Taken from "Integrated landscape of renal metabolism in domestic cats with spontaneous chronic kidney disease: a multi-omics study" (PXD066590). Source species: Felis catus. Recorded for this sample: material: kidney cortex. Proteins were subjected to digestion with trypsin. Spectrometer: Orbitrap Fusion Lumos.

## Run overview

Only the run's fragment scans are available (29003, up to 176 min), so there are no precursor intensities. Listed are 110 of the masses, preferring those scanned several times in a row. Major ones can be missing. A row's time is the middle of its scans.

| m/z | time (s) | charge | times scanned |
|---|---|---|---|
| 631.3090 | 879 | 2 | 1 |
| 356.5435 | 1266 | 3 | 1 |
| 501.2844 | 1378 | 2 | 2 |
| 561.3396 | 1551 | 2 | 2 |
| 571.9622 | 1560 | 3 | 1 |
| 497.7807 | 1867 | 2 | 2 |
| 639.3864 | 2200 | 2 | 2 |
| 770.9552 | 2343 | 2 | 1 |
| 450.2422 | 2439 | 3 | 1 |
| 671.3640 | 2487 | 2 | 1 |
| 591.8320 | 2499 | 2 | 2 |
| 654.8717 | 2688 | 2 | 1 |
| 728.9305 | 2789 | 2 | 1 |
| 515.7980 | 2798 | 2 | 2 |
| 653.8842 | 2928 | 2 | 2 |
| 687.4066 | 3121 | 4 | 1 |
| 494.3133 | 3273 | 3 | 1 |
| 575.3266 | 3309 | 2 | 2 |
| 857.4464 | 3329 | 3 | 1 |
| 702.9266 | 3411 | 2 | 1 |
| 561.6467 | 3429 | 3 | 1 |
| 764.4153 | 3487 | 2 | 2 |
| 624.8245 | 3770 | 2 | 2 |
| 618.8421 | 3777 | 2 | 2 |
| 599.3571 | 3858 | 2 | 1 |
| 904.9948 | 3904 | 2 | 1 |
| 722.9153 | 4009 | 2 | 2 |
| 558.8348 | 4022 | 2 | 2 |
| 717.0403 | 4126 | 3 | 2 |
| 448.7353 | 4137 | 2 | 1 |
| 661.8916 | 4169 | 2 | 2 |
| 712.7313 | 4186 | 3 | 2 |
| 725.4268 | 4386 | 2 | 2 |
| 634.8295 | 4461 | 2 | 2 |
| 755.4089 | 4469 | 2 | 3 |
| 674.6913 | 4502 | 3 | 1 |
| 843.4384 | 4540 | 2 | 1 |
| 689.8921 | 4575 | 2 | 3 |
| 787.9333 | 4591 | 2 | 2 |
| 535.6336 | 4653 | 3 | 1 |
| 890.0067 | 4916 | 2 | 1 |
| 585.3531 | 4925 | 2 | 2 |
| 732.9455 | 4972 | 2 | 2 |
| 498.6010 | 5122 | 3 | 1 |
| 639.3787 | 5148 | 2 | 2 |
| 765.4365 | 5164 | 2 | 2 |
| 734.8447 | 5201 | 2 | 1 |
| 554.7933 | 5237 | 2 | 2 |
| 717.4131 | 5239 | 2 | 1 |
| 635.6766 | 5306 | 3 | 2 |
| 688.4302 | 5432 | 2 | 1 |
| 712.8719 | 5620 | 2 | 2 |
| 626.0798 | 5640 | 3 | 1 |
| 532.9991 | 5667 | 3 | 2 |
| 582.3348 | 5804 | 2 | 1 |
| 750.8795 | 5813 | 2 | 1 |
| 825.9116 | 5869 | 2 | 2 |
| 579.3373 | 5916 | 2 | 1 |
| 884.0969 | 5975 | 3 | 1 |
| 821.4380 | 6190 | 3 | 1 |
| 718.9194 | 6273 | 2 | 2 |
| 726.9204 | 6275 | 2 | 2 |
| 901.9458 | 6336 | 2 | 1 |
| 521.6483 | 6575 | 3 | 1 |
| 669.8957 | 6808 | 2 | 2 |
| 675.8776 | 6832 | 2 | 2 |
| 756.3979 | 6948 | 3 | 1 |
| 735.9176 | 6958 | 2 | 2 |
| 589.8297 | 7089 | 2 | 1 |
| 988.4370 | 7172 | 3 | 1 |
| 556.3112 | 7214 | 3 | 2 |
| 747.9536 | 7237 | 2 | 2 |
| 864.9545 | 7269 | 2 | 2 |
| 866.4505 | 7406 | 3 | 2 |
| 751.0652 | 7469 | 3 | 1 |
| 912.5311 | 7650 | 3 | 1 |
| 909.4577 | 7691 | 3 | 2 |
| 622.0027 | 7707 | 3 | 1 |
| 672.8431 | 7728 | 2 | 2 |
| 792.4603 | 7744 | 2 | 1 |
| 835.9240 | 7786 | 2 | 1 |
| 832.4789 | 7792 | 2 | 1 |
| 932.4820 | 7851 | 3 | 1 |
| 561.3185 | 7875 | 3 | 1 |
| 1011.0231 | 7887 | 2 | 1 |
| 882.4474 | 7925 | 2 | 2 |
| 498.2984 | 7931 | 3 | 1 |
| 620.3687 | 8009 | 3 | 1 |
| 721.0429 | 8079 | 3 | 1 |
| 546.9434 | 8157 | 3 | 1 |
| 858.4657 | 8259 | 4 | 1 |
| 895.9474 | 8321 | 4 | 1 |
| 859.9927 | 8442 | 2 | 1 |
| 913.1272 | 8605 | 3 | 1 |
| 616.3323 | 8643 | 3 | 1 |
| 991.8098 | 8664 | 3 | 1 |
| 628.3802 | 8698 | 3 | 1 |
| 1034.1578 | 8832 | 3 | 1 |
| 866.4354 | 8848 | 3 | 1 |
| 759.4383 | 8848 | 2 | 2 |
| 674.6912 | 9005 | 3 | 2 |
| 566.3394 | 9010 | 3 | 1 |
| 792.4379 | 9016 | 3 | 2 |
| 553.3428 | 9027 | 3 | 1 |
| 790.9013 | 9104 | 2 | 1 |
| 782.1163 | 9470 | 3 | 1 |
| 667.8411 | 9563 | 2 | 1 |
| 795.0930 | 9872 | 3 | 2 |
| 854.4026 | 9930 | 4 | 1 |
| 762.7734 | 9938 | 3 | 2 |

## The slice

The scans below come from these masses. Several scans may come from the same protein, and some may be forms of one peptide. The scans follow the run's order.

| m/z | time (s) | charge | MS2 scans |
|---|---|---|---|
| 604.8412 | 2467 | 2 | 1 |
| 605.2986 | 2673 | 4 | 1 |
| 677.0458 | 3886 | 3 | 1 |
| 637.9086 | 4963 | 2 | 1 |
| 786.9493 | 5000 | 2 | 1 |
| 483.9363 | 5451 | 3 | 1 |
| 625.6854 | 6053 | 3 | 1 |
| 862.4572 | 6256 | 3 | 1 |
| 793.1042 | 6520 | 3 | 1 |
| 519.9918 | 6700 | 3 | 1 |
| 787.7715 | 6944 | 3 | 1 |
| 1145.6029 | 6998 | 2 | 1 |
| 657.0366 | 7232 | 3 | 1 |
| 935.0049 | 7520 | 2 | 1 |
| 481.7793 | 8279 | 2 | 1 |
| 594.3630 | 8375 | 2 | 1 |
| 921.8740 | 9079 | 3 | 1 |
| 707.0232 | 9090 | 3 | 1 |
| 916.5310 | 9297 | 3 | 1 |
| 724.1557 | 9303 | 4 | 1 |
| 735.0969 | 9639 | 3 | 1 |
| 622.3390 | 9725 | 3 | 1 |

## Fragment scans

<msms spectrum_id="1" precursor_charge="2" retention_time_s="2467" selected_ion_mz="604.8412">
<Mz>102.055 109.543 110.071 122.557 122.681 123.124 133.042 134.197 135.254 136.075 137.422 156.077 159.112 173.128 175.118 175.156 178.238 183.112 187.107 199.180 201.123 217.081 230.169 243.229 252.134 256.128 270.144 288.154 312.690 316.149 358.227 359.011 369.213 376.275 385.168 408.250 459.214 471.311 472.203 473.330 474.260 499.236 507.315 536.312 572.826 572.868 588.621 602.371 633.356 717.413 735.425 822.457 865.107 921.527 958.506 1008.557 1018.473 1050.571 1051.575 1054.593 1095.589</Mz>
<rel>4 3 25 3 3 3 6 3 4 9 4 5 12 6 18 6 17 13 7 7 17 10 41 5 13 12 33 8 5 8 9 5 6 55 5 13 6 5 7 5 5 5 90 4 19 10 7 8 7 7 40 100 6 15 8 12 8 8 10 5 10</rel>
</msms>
Ions assigned:
* 102.055 = E immonium
* 159.112 = internal SV-CO
* 173.128 = a2
* 183.112 = b2-H2O
* 187.107 = internal SV
* 201.123 = b2
* 217.081 = internal SE
* 230.169 = cleaved tag
* 270.144 = b3-H2O
* 288.154 = b3
* 316.149 = internal VSE
* 369.213 = b4-H2O
* 376.275 = y1
* 474.260 = b5
* 507.315 = y2
* 717.413 = y4-H2O
* 735.425 = y4
* 822.457 = y5
* 921.527 = y6
* 1008.557 = y7
* 1095.589 = y8
Best hit: ISSVSEVMK(+229.16), 99%
Protein: MICOS complex subunit MIC60 (IMMT, A0ABI7VZU1)

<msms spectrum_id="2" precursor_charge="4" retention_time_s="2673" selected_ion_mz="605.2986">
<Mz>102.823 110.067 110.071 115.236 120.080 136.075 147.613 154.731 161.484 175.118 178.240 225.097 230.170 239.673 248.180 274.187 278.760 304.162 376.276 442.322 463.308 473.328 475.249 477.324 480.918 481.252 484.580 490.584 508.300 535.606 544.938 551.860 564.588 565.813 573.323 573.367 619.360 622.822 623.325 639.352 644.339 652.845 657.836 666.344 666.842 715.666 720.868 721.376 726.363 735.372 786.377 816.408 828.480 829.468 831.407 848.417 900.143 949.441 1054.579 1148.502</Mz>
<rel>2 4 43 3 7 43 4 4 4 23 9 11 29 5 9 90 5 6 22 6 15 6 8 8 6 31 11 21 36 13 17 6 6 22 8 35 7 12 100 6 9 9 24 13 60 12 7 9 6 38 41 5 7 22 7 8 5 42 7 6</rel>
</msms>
Ions assigned:
* 110.071 = H immonium
* 120.080 = F immonium
* 136.075 = Y immonium
* 175.118 = y1
* 225.097 = internal SH
* 230.170 = cleaved tag
* 274.187 = y2
* 490.584 = b10^3
* 508.300 = b6^2
* 544.938 = b11^3
* 565.813 = b7^2
* 657.836 = b9-H2O^2
* 666.842 = b9^2
* 715.666 = b15^3
* 726.363 = b10-H2O^2
* 735.372 = b10^2
* 786.377 = y6
* 949.441 = y7
Best hit: (+229.16)-GAGQK(+229.16)DN(+0.98)DSHYYFSDVR, 98%
Protein: Long-chain-fatty-acid--CoA ligase (ACSL5, A0ABI7W132)

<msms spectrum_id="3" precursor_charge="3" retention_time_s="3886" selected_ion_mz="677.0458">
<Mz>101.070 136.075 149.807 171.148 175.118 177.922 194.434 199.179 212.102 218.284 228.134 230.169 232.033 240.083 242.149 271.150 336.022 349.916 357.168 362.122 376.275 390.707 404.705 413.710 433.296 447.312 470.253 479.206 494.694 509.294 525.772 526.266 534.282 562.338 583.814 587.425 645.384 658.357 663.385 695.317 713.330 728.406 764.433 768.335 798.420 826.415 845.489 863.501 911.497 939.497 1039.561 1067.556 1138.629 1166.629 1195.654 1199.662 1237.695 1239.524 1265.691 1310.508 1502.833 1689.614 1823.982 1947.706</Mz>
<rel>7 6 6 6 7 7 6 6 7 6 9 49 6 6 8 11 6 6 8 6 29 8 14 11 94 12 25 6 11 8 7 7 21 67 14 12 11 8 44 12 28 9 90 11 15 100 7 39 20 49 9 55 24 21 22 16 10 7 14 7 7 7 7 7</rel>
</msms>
Ions assigned:
* 101.070 = Q immonium
* 212.102 = internal PN
* 228.134 = internal QV
* 230.169 = cleaved tag
* 242.149 = internal IQ
* 271.150 = b2
* 357.168 = b7^2
* 376.275 = y1
* 404.705 = b8-H2O^2
* 413.710 = b8^2
* 433.296 = y2
* 470.253 = b9^2
* 525.772 = b10-NH3^2
* 534.282 = b10^2
* 562.338 = y3
* 583.814 = b11^2
* 663.385 = y4
* 695.317 = b7-H2O
* 713.330 = b7
* 764.433 = y5
* 798.420 = a8
* 826.415 = b8
* 845.489 = y6-H2O
* 863.501 = y6
* 911.497 = a9
* 939.497 = b9
* 1039.561 = a10
* 1067.556 = b10
* 1138.629 = a11
* 1166.629 = b11
* 1237.695 = a12
* 1265.691 = b12
Best hit: NRPNSGSLIQVVTTEGK(+229.16), 99%
Protein: Dihydropteridine reductase (QDPR, A0ABI7Z0V0)

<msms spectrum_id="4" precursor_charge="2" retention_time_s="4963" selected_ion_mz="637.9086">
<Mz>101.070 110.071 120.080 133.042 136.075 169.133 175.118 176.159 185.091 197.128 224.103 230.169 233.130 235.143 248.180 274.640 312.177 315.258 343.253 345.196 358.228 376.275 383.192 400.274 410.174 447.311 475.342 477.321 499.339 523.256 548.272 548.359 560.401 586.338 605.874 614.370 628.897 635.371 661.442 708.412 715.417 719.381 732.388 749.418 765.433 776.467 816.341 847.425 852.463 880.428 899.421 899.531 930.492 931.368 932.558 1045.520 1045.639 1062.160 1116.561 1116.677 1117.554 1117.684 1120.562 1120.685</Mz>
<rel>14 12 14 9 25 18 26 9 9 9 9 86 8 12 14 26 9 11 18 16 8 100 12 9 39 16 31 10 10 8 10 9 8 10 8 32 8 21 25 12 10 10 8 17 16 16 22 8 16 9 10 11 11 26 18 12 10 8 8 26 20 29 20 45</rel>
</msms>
Ions assigned:
* 230.169 = cleaved tag
* 315.258 = a1
* 343.253 = b1
* 376.275 = y1
* 400.274 = b2
* 447.311 = y2
* 499.339 = b3
* 614.370 = b4
* 628.897 = p-H2O^2
* 661.442 = y4
* 715.417 = b5
* 776.467 = y5
* 899.531 = b7
* 932.558 = y7
Best hit: (+229.16)-LGVDTIAK(+229.16), 99%
Protein: UBX domain-containing protein (UBXN6, A0ABI8AR73)

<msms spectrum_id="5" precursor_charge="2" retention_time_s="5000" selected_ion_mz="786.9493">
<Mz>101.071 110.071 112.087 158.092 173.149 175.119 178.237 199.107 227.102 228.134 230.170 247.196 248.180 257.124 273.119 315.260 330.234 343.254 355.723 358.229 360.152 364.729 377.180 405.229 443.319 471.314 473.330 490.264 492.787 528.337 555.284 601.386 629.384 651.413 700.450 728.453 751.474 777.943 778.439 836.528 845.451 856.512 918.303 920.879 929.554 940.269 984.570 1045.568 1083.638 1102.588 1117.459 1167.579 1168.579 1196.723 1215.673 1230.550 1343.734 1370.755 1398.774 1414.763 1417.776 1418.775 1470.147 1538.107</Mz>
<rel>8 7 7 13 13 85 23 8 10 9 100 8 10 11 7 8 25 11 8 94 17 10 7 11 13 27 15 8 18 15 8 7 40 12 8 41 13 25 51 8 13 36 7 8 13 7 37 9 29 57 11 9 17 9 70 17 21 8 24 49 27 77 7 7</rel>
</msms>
Ions assigned:
* 101.071 = Q immonium
* 112.087 = R-NH3 immonium
* 158.092 = y1-NH3
* 175.119 = y1
* 228.134 = internal VQ
* 230.170 = cleaved tag
* 257.124 = internal QQ
* 273.119 = y2-NH3
* 330.234 = a1
* 358.229 = b1
* 360.152 = y3-NH3
* 377.180 = y3
* 443.319 = a2
* 471.314 = b2
* 490.264 = y4
* 528.337 = b3
* 601.386 = a4
* 629.384 = b4
* 728.453 = b5
* 777.943 = p-H2O^2
* 778.439 = p-NH3^2
* 845.451 = y7
* 856.512 = b6
* 984.570 = b7
* 1045.568 = y9
* 1083.638 = b8
* 1102.588 = y10
* 1196.723 = b9
* 1215.673 = y11
* 1398.774 = b11
Best hit: (+229.16)-QLGTVQQVISDR, 99%
Protein: Collagen type VI alpha 3 chain (COL6A3, A0ABI7X184)

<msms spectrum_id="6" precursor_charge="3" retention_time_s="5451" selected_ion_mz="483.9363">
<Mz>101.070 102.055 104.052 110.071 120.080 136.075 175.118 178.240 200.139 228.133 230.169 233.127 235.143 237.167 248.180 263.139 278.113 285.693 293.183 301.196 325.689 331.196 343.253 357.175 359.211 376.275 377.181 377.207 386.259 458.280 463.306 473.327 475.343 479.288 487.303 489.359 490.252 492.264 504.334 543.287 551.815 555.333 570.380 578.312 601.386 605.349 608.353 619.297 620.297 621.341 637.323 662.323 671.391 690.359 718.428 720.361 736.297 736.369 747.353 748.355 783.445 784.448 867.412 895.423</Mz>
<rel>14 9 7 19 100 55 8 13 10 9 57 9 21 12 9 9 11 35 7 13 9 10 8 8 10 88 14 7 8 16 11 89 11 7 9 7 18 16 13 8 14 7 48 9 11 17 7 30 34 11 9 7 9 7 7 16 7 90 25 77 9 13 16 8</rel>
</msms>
Ions assigned:
* 102.055 = E immonium
* 120.080 = F immonium
* 136.075 = Y immonium
* 200.139 = internal NI-CO
* 228.133 = internal NI
* 230.169 = cleaved tag
* 235.143 = a2
* 237.167 = y2^2
* 263.139 = b2
* 278.113 = internal YN
* 285.693 = y3^2
* 357.175 = internal NIE
* 376.275 = y1
* 377.181 = b3
* 473.327 = y2
* 570.380 = y3
Best hit: VYNIEFNPPK(+229.16), 99%
Protein: GTP:AMP phosphotransferase AK3, mitochondrial (AK3, A0ABI7WSE2)

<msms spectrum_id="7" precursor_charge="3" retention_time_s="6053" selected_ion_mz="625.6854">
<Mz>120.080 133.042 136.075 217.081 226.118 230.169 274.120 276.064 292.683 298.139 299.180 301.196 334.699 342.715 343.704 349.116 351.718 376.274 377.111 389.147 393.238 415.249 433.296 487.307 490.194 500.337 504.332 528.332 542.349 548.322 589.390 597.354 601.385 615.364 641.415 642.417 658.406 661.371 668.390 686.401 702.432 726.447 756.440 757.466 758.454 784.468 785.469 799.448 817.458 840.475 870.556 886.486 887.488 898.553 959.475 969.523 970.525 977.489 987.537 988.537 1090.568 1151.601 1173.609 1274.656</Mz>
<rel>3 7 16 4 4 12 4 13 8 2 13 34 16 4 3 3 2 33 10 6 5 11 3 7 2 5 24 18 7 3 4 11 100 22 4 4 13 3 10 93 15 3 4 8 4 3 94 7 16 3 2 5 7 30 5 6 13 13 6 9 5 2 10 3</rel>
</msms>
Ions assigned:
* 133.042 = C(cam) immonium
* 217.081 = internal DT
* 226.118 = internal PQ
* 230.169 = cleaved tag
* 274.120 = internal IC(+57.02)
* 276.064 = internal C(+57.02)D
* 292.683 = y3-NH3^2
* 301.196 = y3^2
* 342.715 = y4-H2O^2
* 351.718 = y4^2
* 376.274 = y1
* 377.111 = internal C(+57.02)DT
* 389.147 = internal IC(+57.02)D
* 415.249 = b2
* 487.307 = y2-NH3
* 490.194 = internal IC(+57.02)DT
* 500.337 = a3
* 504.332 = y2
* 528.332 = b3
* 597.354 = b4-H2O
* 601.385 = y3
* 615.364 = b4
* 658.406 = a5
* 668.390 = b5-H2O
* 686.401 = b5
* 702.432 = y4
* 785.469 = b6
* 799.448 = y5-H2O
* 817.458 = y5
* 870.556 = a7
* 898.553 = b7
* 959.475 = y6-H2O
* 977.489 = y6
* 1090.568 = y7
* 1173.609 = b9
* 1274.656 = b10
Best hit: (+229.16)-ANISAVIC(+57.02)DTPQK(+229.16), 99%
Protein: Long-chain-fatty-acid--CoA ligase (ACSL5, A0ABI7W132)

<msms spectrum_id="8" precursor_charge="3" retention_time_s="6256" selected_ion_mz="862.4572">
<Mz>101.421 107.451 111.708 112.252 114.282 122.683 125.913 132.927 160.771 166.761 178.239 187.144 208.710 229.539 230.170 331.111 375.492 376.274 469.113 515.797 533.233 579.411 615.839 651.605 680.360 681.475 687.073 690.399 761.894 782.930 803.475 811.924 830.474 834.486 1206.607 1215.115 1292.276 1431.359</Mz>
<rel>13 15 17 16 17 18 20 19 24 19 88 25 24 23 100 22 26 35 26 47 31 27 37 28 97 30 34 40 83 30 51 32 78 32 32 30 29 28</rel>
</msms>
Ions assigned:
* 230.170 = cleaved tag
* 376.274 = y1
* 515.797 = b5^2
* 615.839 = b7^2
* 680.360 = b8^2
* 690.399 = y4
* 761.894 = b9^2
* 803.475 = y5
Best hit: (+229.16)-VDK(+229.16)NDEAEYVC(+57.02)IAENK(+229.16) isolated at M+1, 90%
Protein: Neural cell adhesion molecule 1 (NCAM1, A0ABI7ZJP6)

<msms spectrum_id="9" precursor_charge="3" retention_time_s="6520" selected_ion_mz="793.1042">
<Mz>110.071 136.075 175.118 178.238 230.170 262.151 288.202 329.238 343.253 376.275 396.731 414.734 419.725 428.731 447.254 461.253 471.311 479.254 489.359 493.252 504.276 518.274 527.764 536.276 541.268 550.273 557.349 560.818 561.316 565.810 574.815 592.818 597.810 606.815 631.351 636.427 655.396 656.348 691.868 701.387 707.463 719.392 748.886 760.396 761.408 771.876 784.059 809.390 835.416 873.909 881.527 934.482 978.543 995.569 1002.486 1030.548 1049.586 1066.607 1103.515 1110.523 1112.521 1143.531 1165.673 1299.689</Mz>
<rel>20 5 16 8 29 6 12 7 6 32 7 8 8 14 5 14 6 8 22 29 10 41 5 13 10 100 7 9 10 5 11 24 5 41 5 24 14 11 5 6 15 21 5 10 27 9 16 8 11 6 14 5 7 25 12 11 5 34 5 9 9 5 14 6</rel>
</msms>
Ions assigned:
* 110.071 = H immonium
* 230.170 = cleaved tag
* 376.275 = y1
* 419.725 = b6-H2O^2
* 428.731 = b6^2
* 489.359 = y2
* 493.252 = b7^2
* 541.268 = b8-H2O^2
* 550.273 = b8^2
* 597.810 = b9-H2O^2
* 606.815 = b9^2
* 636.427 = y3
* 655.396 = b5-CH4SO
* 656.348 = b10^2
* 691.868 = b11^2
* 701.387 = b5-H2O
* 707.463 = y4
* 719.392 = b5
* 748.886 = b12^2
* 881.527 = y6
* 978.543 = y7-NH3
* 995.569 = y7
* 1049.586 = y8-NH3
* 1066.607 = y8
* 1165.673 = y9
Best hit: (+229.16)-GAM(+15.99)LTHENIVANSSAFLK(+229.16), 99%
Protein: Long-chain-fatty-acid--CoA ligase (ACSL5, A0ABI7W132)
Likely also present: (+229.16)-VIDPATATSVDLR (2+), giving y1 175.118, y2 288.202, b3 557.349, y7 761.408, y10 1030.548, b11 1299.689

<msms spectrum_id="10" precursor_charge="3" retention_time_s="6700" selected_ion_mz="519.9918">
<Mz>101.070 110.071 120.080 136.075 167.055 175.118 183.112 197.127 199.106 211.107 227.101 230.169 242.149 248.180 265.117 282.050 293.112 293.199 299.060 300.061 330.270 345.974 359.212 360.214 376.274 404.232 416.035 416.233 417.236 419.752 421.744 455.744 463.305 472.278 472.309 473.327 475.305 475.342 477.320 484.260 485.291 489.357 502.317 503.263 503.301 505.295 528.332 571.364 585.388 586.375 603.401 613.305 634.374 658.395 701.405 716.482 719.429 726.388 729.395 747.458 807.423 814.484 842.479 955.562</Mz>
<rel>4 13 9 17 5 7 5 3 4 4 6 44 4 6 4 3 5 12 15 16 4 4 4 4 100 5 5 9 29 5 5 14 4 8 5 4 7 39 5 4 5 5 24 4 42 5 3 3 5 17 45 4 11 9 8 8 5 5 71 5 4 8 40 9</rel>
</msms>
Ions assigned:
* 101.070 = Q immonium
* 197.127 = internal VP
* 199.106 = internal PE-CO
* 227.101 = internal PE
* 230.169 = cleaved tag
* 242.149 = internal IQ
* 376.274 = y1
* 404.232 = b2
* 475.305 = a3
* 475.342 = y2
* 485.291 = b3-H2O
* 503.301 = b3
* 528.332 = y7^2
* 585.388 = y3-H2O
* 586.375 = y3-NH3
* 603.401 = y3
* 701.405 = a5
* 716.482 = y4
* 729.395 = b5
* 814.484 = a6
* 842.479 = b6
* 955.562 = b7
Best hit: (+229.16)-SSVPELIQVK(+229.16), 99%
Protein: Amino acid transporter (SLC1A5, M3W4L0)

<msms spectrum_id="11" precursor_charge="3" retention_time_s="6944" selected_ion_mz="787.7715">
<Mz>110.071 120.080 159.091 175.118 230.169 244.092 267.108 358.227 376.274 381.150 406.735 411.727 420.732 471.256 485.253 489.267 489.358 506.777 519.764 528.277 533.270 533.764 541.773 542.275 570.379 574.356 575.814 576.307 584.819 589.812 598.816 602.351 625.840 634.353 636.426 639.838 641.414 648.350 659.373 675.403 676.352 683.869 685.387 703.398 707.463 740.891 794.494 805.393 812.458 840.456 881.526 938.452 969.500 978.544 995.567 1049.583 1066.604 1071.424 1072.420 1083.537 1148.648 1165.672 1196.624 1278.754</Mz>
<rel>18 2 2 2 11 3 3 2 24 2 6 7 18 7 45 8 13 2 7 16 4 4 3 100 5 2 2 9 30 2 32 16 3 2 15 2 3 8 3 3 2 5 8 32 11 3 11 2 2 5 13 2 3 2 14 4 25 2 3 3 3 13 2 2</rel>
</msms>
Against scan 9, the neutral mass is about 16.00 Da lighter. Shared peaks include scan 9's y1, y2, y3, y4, y6, y7, y8 and y9. Shifted by that mass, divided by the ion's charge: scan 9's b5 to 703.398, b6^2 to 420.732, b7^2 to 485.253, b8^2 to 542.275, b9^2 to 598.816.
Ions assigned:
* 110.071 = H immonium
* 120.080 = F immonium
* 230.169 = cleaved tag
* 244.092 = internal EN
* 267.108 = internal HE
* 358.227 = b2
* 376.274 = y1
* 381.150 = internal HEN
* 411.727 = b6-H2O^2
* 420.732 = b6^2
* 471.256 = b3-H2O
* 485.253 = b7^2
* 489.267 = b3
* 489.358 = y2
* 533.270 = b8-H2O^2
* 533.764 = b8-NH3^2
* 542.275 = b8^2
* 574.356 = a4
* 589.812 = b9-H2O^2
* 598.816 = b9^2
* 602.351 = b4
* 636.426 = y3
* 639.838 = b10-NH3^2
* 648.350 = b10^2
* 675.403 = a5
* 683.869 = b11^2
* 685.387 = b5-H2O
* 703.398 = b5
* 707.463 = y4
* 740.891 = b12^2
* 794.494 = y5
* 812.458 = a6
* 840.456 = b6
* 881.526 = y6
* 969.500 = b7
* 978.544 = y7-NH3
* 995.567 = y7
* 1049.583 = y8-NH3
* 1066.604 = y8
* 1083.537 = b8
* 1148.648 = y9-NH3
* 1165.672 = y9
* 1196.624 = b9
* 1278.754 = y10
Best hit: (+229.16)-GAMLTHENIVANSSAFLK(+229.16), 99%
Protein: Long-chain-fatty-acid--CoA ligase (ACSL5, A0ABI7W132)

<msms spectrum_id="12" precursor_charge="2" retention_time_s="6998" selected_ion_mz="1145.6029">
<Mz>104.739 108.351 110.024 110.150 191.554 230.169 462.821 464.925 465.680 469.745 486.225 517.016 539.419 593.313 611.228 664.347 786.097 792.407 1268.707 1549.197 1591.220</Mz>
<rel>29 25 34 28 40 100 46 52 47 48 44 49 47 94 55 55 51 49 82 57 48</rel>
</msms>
Ions assigned:
* 230.169 = cleaved tag
* 593.313 = b3
* 664.347 = b4
* 792.407 = b5
* 1268.707 = y8
Best hit: (+229.16)-AYEAQTEPVLEYYQK(+229.16), 90%
Protein: GTP:AMP phosphotransferase AK3, mitochondrial (AK3, A0ABI7WSE2)

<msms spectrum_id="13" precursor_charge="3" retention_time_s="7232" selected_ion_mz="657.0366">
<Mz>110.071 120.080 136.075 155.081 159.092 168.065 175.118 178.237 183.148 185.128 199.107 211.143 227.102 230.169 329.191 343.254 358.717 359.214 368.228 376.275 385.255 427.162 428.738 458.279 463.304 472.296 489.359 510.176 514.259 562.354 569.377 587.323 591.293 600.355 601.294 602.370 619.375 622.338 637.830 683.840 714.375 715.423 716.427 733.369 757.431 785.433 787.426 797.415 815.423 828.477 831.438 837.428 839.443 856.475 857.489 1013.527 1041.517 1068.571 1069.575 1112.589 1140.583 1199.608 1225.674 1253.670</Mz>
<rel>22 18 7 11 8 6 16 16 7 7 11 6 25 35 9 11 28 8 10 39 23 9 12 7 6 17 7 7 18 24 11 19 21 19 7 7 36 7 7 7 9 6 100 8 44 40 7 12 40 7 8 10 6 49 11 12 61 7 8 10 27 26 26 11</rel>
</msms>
Ions assigned:
* 159.092 = W immonium
* 230.169 = cleaved tag
* 358.717 = y4^2
* 376.275 = y1
* 514.259 = b4
* 562.354 = y2
* 601.294 = b5
* 619.375 = y3
* 714.375 = b6
* 716.427 = y4
* 787.426 = a7
* 797.415 = b14^2
* 815.423 = b7
* 1013.527 = a9
* 1041.517 = b9
* 1112.589 = a10
* 1140.583 = b10
* 1225.674 = a11
* 1253.670 = b11
Best hit: RELDSITPEVLPGWK(+229.16), 99%
Protein: MICOS complex subunit MIC60 (IMMT, A0ABI7VZU1)

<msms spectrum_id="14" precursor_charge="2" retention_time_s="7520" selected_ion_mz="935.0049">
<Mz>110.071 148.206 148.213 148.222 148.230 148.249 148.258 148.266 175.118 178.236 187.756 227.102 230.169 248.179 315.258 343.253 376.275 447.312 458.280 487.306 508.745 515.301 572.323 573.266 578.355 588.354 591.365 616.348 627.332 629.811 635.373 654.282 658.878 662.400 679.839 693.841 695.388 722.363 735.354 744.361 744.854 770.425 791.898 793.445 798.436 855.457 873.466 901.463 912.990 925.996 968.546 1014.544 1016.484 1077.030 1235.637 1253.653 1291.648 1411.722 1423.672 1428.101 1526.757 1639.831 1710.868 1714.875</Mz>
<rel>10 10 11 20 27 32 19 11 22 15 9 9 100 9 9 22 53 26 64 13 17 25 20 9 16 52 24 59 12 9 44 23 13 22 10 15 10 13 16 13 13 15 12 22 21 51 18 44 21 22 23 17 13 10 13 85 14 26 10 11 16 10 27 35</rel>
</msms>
Ions assigned:
* 230.169 = cleaved tag
* 315.258 = a1
* 343.253 = b1
* 376.275 = y1
* 447.312 = y2
* 458.280 = b2
* 487.306 = a3
* 515.301 = b3
* 578.355 = y3
* 588.354 = a4
* 616.348 = b4
* 627.332 = y10^2
* 635.373 = y4
* 695.388 = b5-H2O
* 770.425 = b6
* 798.436 = y5
* 855.457 = y6
* 873.466 = a7
* 901.463 = b7
* 925.996 = p-H2O^2
* 968.546 = y7
* 1014.544 = b8
* 1253.653 = y10
* 1291.648 = b11
* 1411.722 = y12
* 1526.757 = y13
Best hit: (+229.16)-LDGTPGMIGYGMAK(+229.16), 99%
Protein: Dihydropteridine reductase (QDPR, A0ABI7Z0V0)

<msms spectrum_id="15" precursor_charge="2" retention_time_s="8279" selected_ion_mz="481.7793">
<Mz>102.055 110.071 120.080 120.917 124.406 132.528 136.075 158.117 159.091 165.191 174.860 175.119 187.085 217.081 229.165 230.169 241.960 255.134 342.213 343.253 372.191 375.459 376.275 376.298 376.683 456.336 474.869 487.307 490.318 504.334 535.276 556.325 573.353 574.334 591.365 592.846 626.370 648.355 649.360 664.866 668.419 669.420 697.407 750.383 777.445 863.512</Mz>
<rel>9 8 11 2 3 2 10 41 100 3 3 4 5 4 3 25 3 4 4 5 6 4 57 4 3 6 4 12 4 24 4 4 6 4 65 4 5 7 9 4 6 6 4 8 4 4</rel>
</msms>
Ions assigned: -
Best hit: none found

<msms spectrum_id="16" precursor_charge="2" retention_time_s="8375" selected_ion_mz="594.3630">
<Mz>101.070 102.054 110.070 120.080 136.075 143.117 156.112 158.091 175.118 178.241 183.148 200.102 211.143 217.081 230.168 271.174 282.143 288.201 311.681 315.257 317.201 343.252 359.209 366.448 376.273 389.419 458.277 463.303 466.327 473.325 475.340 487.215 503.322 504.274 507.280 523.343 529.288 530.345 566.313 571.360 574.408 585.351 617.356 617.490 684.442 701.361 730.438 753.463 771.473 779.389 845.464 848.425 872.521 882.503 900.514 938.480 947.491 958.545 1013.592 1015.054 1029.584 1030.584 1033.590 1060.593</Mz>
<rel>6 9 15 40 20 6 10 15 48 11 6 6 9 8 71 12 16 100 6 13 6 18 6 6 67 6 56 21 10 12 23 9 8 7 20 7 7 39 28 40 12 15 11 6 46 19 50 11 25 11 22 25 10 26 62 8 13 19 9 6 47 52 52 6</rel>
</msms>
Ions assigned:
* 102.054 = E immonium
* 158.091 = y1-NH3
* 175.118 = y1
* 217.081 = internal SE
* 230.168 = cleaved tag
* 271.174 = y2-NH3
* 288.201 = y2
* 315.257 = a1
* 343.252 = b1
* 458.277 = b2
* 504.274 = y4
* 571.360 = b3
* 585.351 = p-H2O^2
* 617.356 = y5
* 684.442 = b4
* 730.438 = y6
* 753.463 = b5-H2O
* 771.473 = b5
* 845.464 = y7
* 872.521 = a6
* 882.503 = b6-H2O
* 900.514 = b6
* 1013.592 = b7
Best hit: (+229.16)-LDLISELR, 99%
Protein: WASH complex subunit 4 (WASHC4, A0ABI7ZMX8)

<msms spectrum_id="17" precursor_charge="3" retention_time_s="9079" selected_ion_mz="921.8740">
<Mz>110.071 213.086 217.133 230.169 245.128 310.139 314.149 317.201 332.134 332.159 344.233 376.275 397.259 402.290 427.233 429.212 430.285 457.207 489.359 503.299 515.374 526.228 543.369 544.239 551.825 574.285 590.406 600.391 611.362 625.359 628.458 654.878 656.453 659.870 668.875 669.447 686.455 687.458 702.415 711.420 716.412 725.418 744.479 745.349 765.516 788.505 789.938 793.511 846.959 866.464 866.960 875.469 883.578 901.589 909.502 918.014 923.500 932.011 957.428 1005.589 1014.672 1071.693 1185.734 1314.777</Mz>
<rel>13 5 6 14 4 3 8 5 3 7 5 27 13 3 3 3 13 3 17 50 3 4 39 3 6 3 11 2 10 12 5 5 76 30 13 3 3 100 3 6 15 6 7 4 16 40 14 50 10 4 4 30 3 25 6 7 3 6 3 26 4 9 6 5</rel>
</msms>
Ions assigned:
* 110.071 = H immonium
* 213.086 = internal PD
* 217.133 = internal PF-CO
* 230.169 = cleaved tag
* 245.128 = internal PF
* 310.139 = internal PDP
* 314.149 = internal PFS-H2O
* 317.201 = b1
* 332.159 = internal PFS
* 344.233 = y4^2
* 376.275 = y1
* 397.259 = b5^2
* 402.290 = a2
* 430.285 = b2
* 457.207 = internal PDPF
* 489.359 = y2
* 503.299 = b7^2
* 515.374 = a3
* 543.369 = b3
* 544.239 = internal PDPFS
* 551.825 = b8^2
* 574.285 = internal PFSIE
* 590.406 = y3
* 625.359 = b9^2
* 628.458 = a4
* 656.453 = b4
* 659.870 = b10-H2O^2
* 668.875 = b10^2
* 669.447 = y4-H2O
* 687.458 = y4
* 716.412 = b11-H2O^2
* 725.418 = b11^2
* 765.516 = a5
* 788.505 = y5
* 789.938 = b12^2
* 793.511 = b5
* 846.959 = b13^2
* 866.464 = b14-H2O^2
* 866.960 = b14-NH3^2
* 875.469 = b14^2
* 883.578 = y6-H2O
* 901.589 = y6
* 923.500 = b15-NH3^2
* 932.011 = b15^2
* 1005.589 = b7
* 1014.672 = y7
* 1071.693 = y8
* 1185.734 = y9
* 1314.777 = y10
Best hit: (+229.16)-SILLHPDPFSIENGLLTPTLK(+229.16), 99%
Protein: Long-chain-fatty-acid--CoA ligase (ACSL5, A0ABI7W132)

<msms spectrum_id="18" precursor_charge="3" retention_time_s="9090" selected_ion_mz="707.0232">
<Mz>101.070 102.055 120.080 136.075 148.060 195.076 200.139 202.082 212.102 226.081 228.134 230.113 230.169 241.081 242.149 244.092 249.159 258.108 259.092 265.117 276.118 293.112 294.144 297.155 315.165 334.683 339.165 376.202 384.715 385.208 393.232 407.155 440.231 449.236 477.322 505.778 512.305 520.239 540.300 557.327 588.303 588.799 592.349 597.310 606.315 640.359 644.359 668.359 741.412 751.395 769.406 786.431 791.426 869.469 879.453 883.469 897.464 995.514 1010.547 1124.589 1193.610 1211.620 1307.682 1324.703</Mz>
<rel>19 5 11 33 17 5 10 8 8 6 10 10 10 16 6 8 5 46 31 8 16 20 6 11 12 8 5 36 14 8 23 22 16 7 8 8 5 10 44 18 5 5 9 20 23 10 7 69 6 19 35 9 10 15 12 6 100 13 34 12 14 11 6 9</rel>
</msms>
Ions assigned:
* 101.070 = Q immonium
* 102.055 = E immonium
* 120.080 = F immonium
* 136.075 = Y immonium
* 148.060 = y1
* 200.139 = internal IN-CO
* 202.082 = internal NS
* 212.102 = internal QT-H2O
* 226.081 = internal EN-H2O
* 228.134 = internal IN
* 230.113 = internal QT
* 230.169 = cleaved tag
* 242.149 = internal QI
* 244.092 = internal EN
* 258.108 = y2-H2O
* 259.092 = y2-NH3
* 265.117 = internal YE-CO
* 276.118 = y2
* 293.112 = internal YE
* 297.155 = internal INS-H2O
* 315.165 = internal INS
* 393.232 = b1
* 407.155 = internal YEN
* 512.305 = a2
* 520.239 = internal LYEN
* 540.300 = b2
* 640.359 = a3
* 668.359 = b3
* 741.412 = a4
* 751.395 = b4-H2O
* 769.406 = b4
* 869.469 = a5
* 879.453 = b5-H2O
* 897.464 = b5
* 1010.547 = b6
* 1124.589 = b7
* 1193.610 = b8-H2O
* 1211.620 = b8
* 1307.682 = b9-NH3
* 1324.703 = b9
Best hit: (+229.16)-YFQTQINSLYENIQE, 99%
Protein: Long-chain-fatty-acid--CoA ligase (ACSL5, A0ABI7W132)

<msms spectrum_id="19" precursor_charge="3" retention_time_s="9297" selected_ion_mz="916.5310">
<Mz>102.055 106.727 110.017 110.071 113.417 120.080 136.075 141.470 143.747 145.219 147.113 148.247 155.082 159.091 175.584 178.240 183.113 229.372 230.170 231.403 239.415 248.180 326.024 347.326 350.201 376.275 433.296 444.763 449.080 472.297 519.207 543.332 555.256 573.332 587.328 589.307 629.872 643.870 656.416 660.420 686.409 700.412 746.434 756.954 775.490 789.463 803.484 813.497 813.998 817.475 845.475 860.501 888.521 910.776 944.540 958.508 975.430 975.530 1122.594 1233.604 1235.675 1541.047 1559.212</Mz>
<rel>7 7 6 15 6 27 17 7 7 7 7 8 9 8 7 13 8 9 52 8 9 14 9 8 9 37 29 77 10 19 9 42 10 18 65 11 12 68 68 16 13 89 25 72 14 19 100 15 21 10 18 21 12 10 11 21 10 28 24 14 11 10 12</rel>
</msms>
Ions assigned:
* 102.055 = E immonium
* 120.080 = F immonium
* 230.170 = cleaved tag
* 376.275 = y1
* 433.296 = y2
* 444.763 = b4^2
* 587.328 = b7^2
* 643.870 = b8^2
* 660.420 = y4
* 700.412 = b9^2
* 756.954 = b10^2
* 789.463 = y5
* 813.497 = b11^2
* 813.998 = b11^2 13C
* 860.501 = y6
* 888.521 = b4
* 944.540 = b13^2
* 958.508 = y7-NH3
* 975.530 = y7
* 1122.594 = y8
* 1235.675 = y9
Best hit: (+229.16)-GEK(+229.16)N(+0.98)GVEILLLFDAENLGK(+229.16), 98%
Protein: Long-chain-fatty-acid--CoA ligase (ACSL5, A0ABI7W132)

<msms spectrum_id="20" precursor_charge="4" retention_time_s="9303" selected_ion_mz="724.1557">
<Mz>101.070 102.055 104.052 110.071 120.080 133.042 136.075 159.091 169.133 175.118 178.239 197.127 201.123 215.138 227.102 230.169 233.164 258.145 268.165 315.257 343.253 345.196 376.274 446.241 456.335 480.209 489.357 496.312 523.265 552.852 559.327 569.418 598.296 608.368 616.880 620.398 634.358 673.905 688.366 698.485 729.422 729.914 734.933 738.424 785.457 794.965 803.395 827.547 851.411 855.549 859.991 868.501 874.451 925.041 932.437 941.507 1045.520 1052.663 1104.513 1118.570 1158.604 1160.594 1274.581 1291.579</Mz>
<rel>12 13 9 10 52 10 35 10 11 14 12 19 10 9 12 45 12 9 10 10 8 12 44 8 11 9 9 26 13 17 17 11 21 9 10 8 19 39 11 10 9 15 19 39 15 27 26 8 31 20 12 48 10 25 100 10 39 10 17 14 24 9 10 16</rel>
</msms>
Ions assigned:
* 101.070 = Q immonium
* 102.055 = E immonium
* 120.080 = F immonium
* 230.169 = cleaved tag
* 376.274 = y1
* 446.241 = b2
* 496.312 = y4^2
* 552.852 = y5^2
* 559.327 = b3
* 608.368 = y6-NH3^2
* 616.880 = y6^2
* 634.358 = y3
* 673.905 = y7^2
* 688.366 = b4
* 729.422 = y8-H2O^2
* 729.914 = y8-NH3^2
* 738.424 = y8^2
* 794.965 = y9^2
* 803.395 = b5
* 859.991 = y10-NH3^2
* 868.501 = y10^2
* 925.041 = y11^2
* 932.437 = b6
* 1045.520 = b7
* 1158.604 = b8
Best hit: (+229.16)-SELEDEILFLENQLK(+229.16)EEK(+229.16), 99%
Protein: SH3 domain-containing protein (MIA2, A0ABI7WZ61)

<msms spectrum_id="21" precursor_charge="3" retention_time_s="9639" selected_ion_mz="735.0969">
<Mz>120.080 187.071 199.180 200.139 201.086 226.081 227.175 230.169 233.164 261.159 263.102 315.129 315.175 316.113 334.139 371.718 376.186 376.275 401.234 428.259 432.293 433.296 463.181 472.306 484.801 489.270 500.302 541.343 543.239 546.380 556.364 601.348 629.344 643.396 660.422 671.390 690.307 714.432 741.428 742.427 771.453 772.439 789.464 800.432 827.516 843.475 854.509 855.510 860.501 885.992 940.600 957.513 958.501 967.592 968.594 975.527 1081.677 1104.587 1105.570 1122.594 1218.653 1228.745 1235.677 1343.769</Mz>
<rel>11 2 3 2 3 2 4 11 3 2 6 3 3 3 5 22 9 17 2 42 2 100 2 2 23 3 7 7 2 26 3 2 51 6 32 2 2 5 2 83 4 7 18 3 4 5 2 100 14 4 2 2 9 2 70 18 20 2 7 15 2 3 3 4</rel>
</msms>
Compared with scan 19, the neutral mass is about 544.30 Da lighter. The peaks in common include that scan's y1, y2, y4, y5, y6, y7, y8 and y9.
Ions assigned:
* 120.080 = F immonium
* 187.071 = internal DA
* 199.180 = internal IL-CO
* 201.086 = internal AE
* 227.175 = internal IL
* 230.169 = cleaved tag
* 233.164 = internal LF-CO
* 261.159 = internal LF
* 263.102 = internal FD
* 315.129 = internal AEN
* 316.113 = internal DAE
* 334.139 = internal FDA
* 376.186 = internal LFD
* 376.275 = y1
* 401.234 = b2
* 433.296 = y2
* 463.181 = internal FDAE
* 472.306 = a3
* 489.270 = internal LLFD
* 500.302 = b3
* 546.380 = y3
* 601.348 = a4
* 629.344 = b4
* 643.396 = y4-NH3
* 660.422 = y4
* 714.432 = a5
* 742.427 = b5
* 771.453 = y5-H2O
* 772.439 = y5-NH3
* 789.464 = y5
* 827.516 = a6
* 843.475 = y6-NH3
* 855.510 = b6
* 860.501 = y6
* 940.600 = a7
* 957.513 = y7-H2O
* 958.501 = y7-NH3
* 968.594 = b7
* 975.527 = y7
* 1081.677 = b8
* 1104.587 = y8-H2O
* 1105.570 = y8-NH3
* 1122.594 = y8
* 1218.653 = y9-NH3
* 1228.745 = b9
* 1235.677 = y9
* 1343.769 = b10
Best hit: (+229.16)-NGVEILLLFDAENLGK(+229.16), 99%
Protein: Long-chain-fatty-acid--CoA ligase (ACSL5, A0ABI7W132)

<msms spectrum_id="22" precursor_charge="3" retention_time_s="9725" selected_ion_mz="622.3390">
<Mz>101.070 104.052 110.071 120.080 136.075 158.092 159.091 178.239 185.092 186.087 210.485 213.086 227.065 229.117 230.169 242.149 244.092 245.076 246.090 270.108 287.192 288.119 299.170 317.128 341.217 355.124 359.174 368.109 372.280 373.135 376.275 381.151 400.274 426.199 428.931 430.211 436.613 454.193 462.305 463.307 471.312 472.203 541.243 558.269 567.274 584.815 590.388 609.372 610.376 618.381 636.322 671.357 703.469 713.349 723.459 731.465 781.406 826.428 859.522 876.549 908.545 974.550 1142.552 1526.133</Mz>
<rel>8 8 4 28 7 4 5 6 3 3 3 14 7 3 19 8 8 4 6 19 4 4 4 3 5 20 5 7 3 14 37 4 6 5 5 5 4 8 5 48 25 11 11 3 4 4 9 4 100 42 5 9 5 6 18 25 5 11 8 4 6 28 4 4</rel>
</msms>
Ions assigned:
* 101.070 = Q immonium
* 104.052 = M immonium
* 120.080 = F immonium
* 158.092 = internal NA-CO
* 186.087 = internal NA
* 227.065 = b2-H2O
* 230.169 = cleaved tag
* 242.149 = internal IQ
* 244.092 = internal DQ
* 245.076 = b2
* 246.090 = internal MN
* 299.170 = internal NAI
* 317.128 = internal MNA
* 341.217 = internal QVI
* 355.124 = b3-H2O
* 359.174 = internal LMN
* 373.135 = b3
* 376.275 = y1
* 430.211 = internal LMNA
* 454.193 = b4-H2O
* 463.307 = y2
* 472.203 = b4
* 567.274 = b5-H2O
* 610.376 = y3
* 713.349 = b6
* 723.459 = y4
* 826.428 = b7
* 908.545 = y6
* 1142.552 = b10
Best hit: EDQVIQLMNAIFSK(+229.16), 99%
Protein: Dolichyl-diphosphooligosaccharide--protein glycosyltransferase subunit 2 (RPN2, A0ABI8AH34)

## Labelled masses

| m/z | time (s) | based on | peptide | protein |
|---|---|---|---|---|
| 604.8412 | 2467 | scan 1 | ISSVSEVMK(+229.16) | IMMT |
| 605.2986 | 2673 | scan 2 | (+229.16)-GAGQK(+229.16)DN(+0.98)DSHYYFSDVR | ACSL5 |
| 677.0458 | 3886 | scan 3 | NRPNSGSLIQVVTTEGK(+229.16) | QDPR |
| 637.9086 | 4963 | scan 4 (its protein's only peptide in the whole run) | (+229.16)-LGVDTIAK(+229.16) | UBXN6 (rests on one peptide) |
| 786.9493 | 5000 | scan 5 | (+229.16)-QLGTVQQVISDR | COL6A3 |
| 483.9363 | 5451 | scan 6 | VYNIEFNPPK(+229.16) | AK3 |
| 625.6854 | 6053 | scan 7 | (+229.16)-ANISAVIC(+57.02)DTPQK(+229.16) | ACSL5 |
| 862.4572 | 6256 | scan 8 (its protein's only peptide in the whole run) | (+229.16)-VDK(+229.16)NDEAEYVC(+57.02)IAENK(+229.16) isolated at M+1 | NCAM1 (rests on one peptide) |
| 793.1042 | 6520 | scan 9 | (+229.16)-GAM(+15.99)LTHENIVANSSAFLK(+229.16) | ACSL5 |
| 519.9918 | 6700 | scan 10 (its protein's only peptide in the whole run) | (+229.16)-SSVPELIQVK(+229.16) | SLC1A5 (rests on one peptide) |
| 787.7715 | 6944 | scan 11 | (+229.16)-GAMLTHENIVANSSAFLK(+229.16) | ACSL5 |
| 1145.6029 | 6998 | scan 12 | (+229.16)-AYEAQTEPVLEYYQK(+229.16) | AK3 |
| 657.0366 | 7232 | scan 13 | RELDSITPEVLPGWK(+229.16) | IMMT |
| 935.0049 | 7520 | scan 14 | (+229.16)-LDGTPGMIGYGMAK(+229.16) | QDPR |
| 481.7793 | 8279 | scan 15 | unknown | - |
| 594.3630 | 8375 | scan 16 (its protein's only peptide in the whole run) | (+229.16)-LDLISELR | WASHC4 (rests on one peptide) |
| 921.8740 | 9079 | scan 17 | (+229.16)-SILLHPDPFSIENGLLTPTLK(+229.16) | ACSL5 |
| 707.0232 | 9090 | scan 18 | (+229.16)-YFQTQINSLYENIQE | ACSL5 |
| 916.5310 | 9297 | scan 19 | (+229.16)-GEK(+229.16)N(+0.98)GVEILLLFDAENLGK(+229.16) | ACSL5 |
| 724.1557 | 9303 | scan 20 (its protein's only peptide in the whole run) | (+229.16)-SELEDEILFLENQLK(+229.16)EEK(+229.16) | MIA2 (rests on one peptide) |
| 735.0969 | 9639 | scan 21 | (+229.16)-NGVEILLLFDAENLGK(+229.16) | ACSL5 |
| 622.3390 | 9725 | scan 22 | EDQVIQLMNAIFSK(+229.16) | RPN2 |

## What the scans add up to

- Scans 1 and 13: 2 peptides of MICOS complex subunit MIC60 (IMMT, A0ABI7VZU1). These scans cover residues 111-119 and 370-384 of its 757 residues.
- Scans 2, 7, 9, 11, 17, 18, 19 and 21: 7 peptides of Long-chain-fatty-acid--CoA ligase (ACSL5, A0ABI7W132). These scans cover residues 112-128, 231-243, 276-294, 323-340, 693-713 and 722-736 of its 736 residues.
- Scans 3 and 14: 2 peptides of Dihydropteridine reductase (QDPR, A0ABI7Z0V0). These scans cover residues 139-152 and 218-234 of its 242 residues.
- Scans 6 and 12: 2 peptides of GTP:AMP phosphotransferase AK3, mitochondrial (AK3, A0ABI7WSE2). These scans cover residues 137-146 and 175-189 of its 227 residues.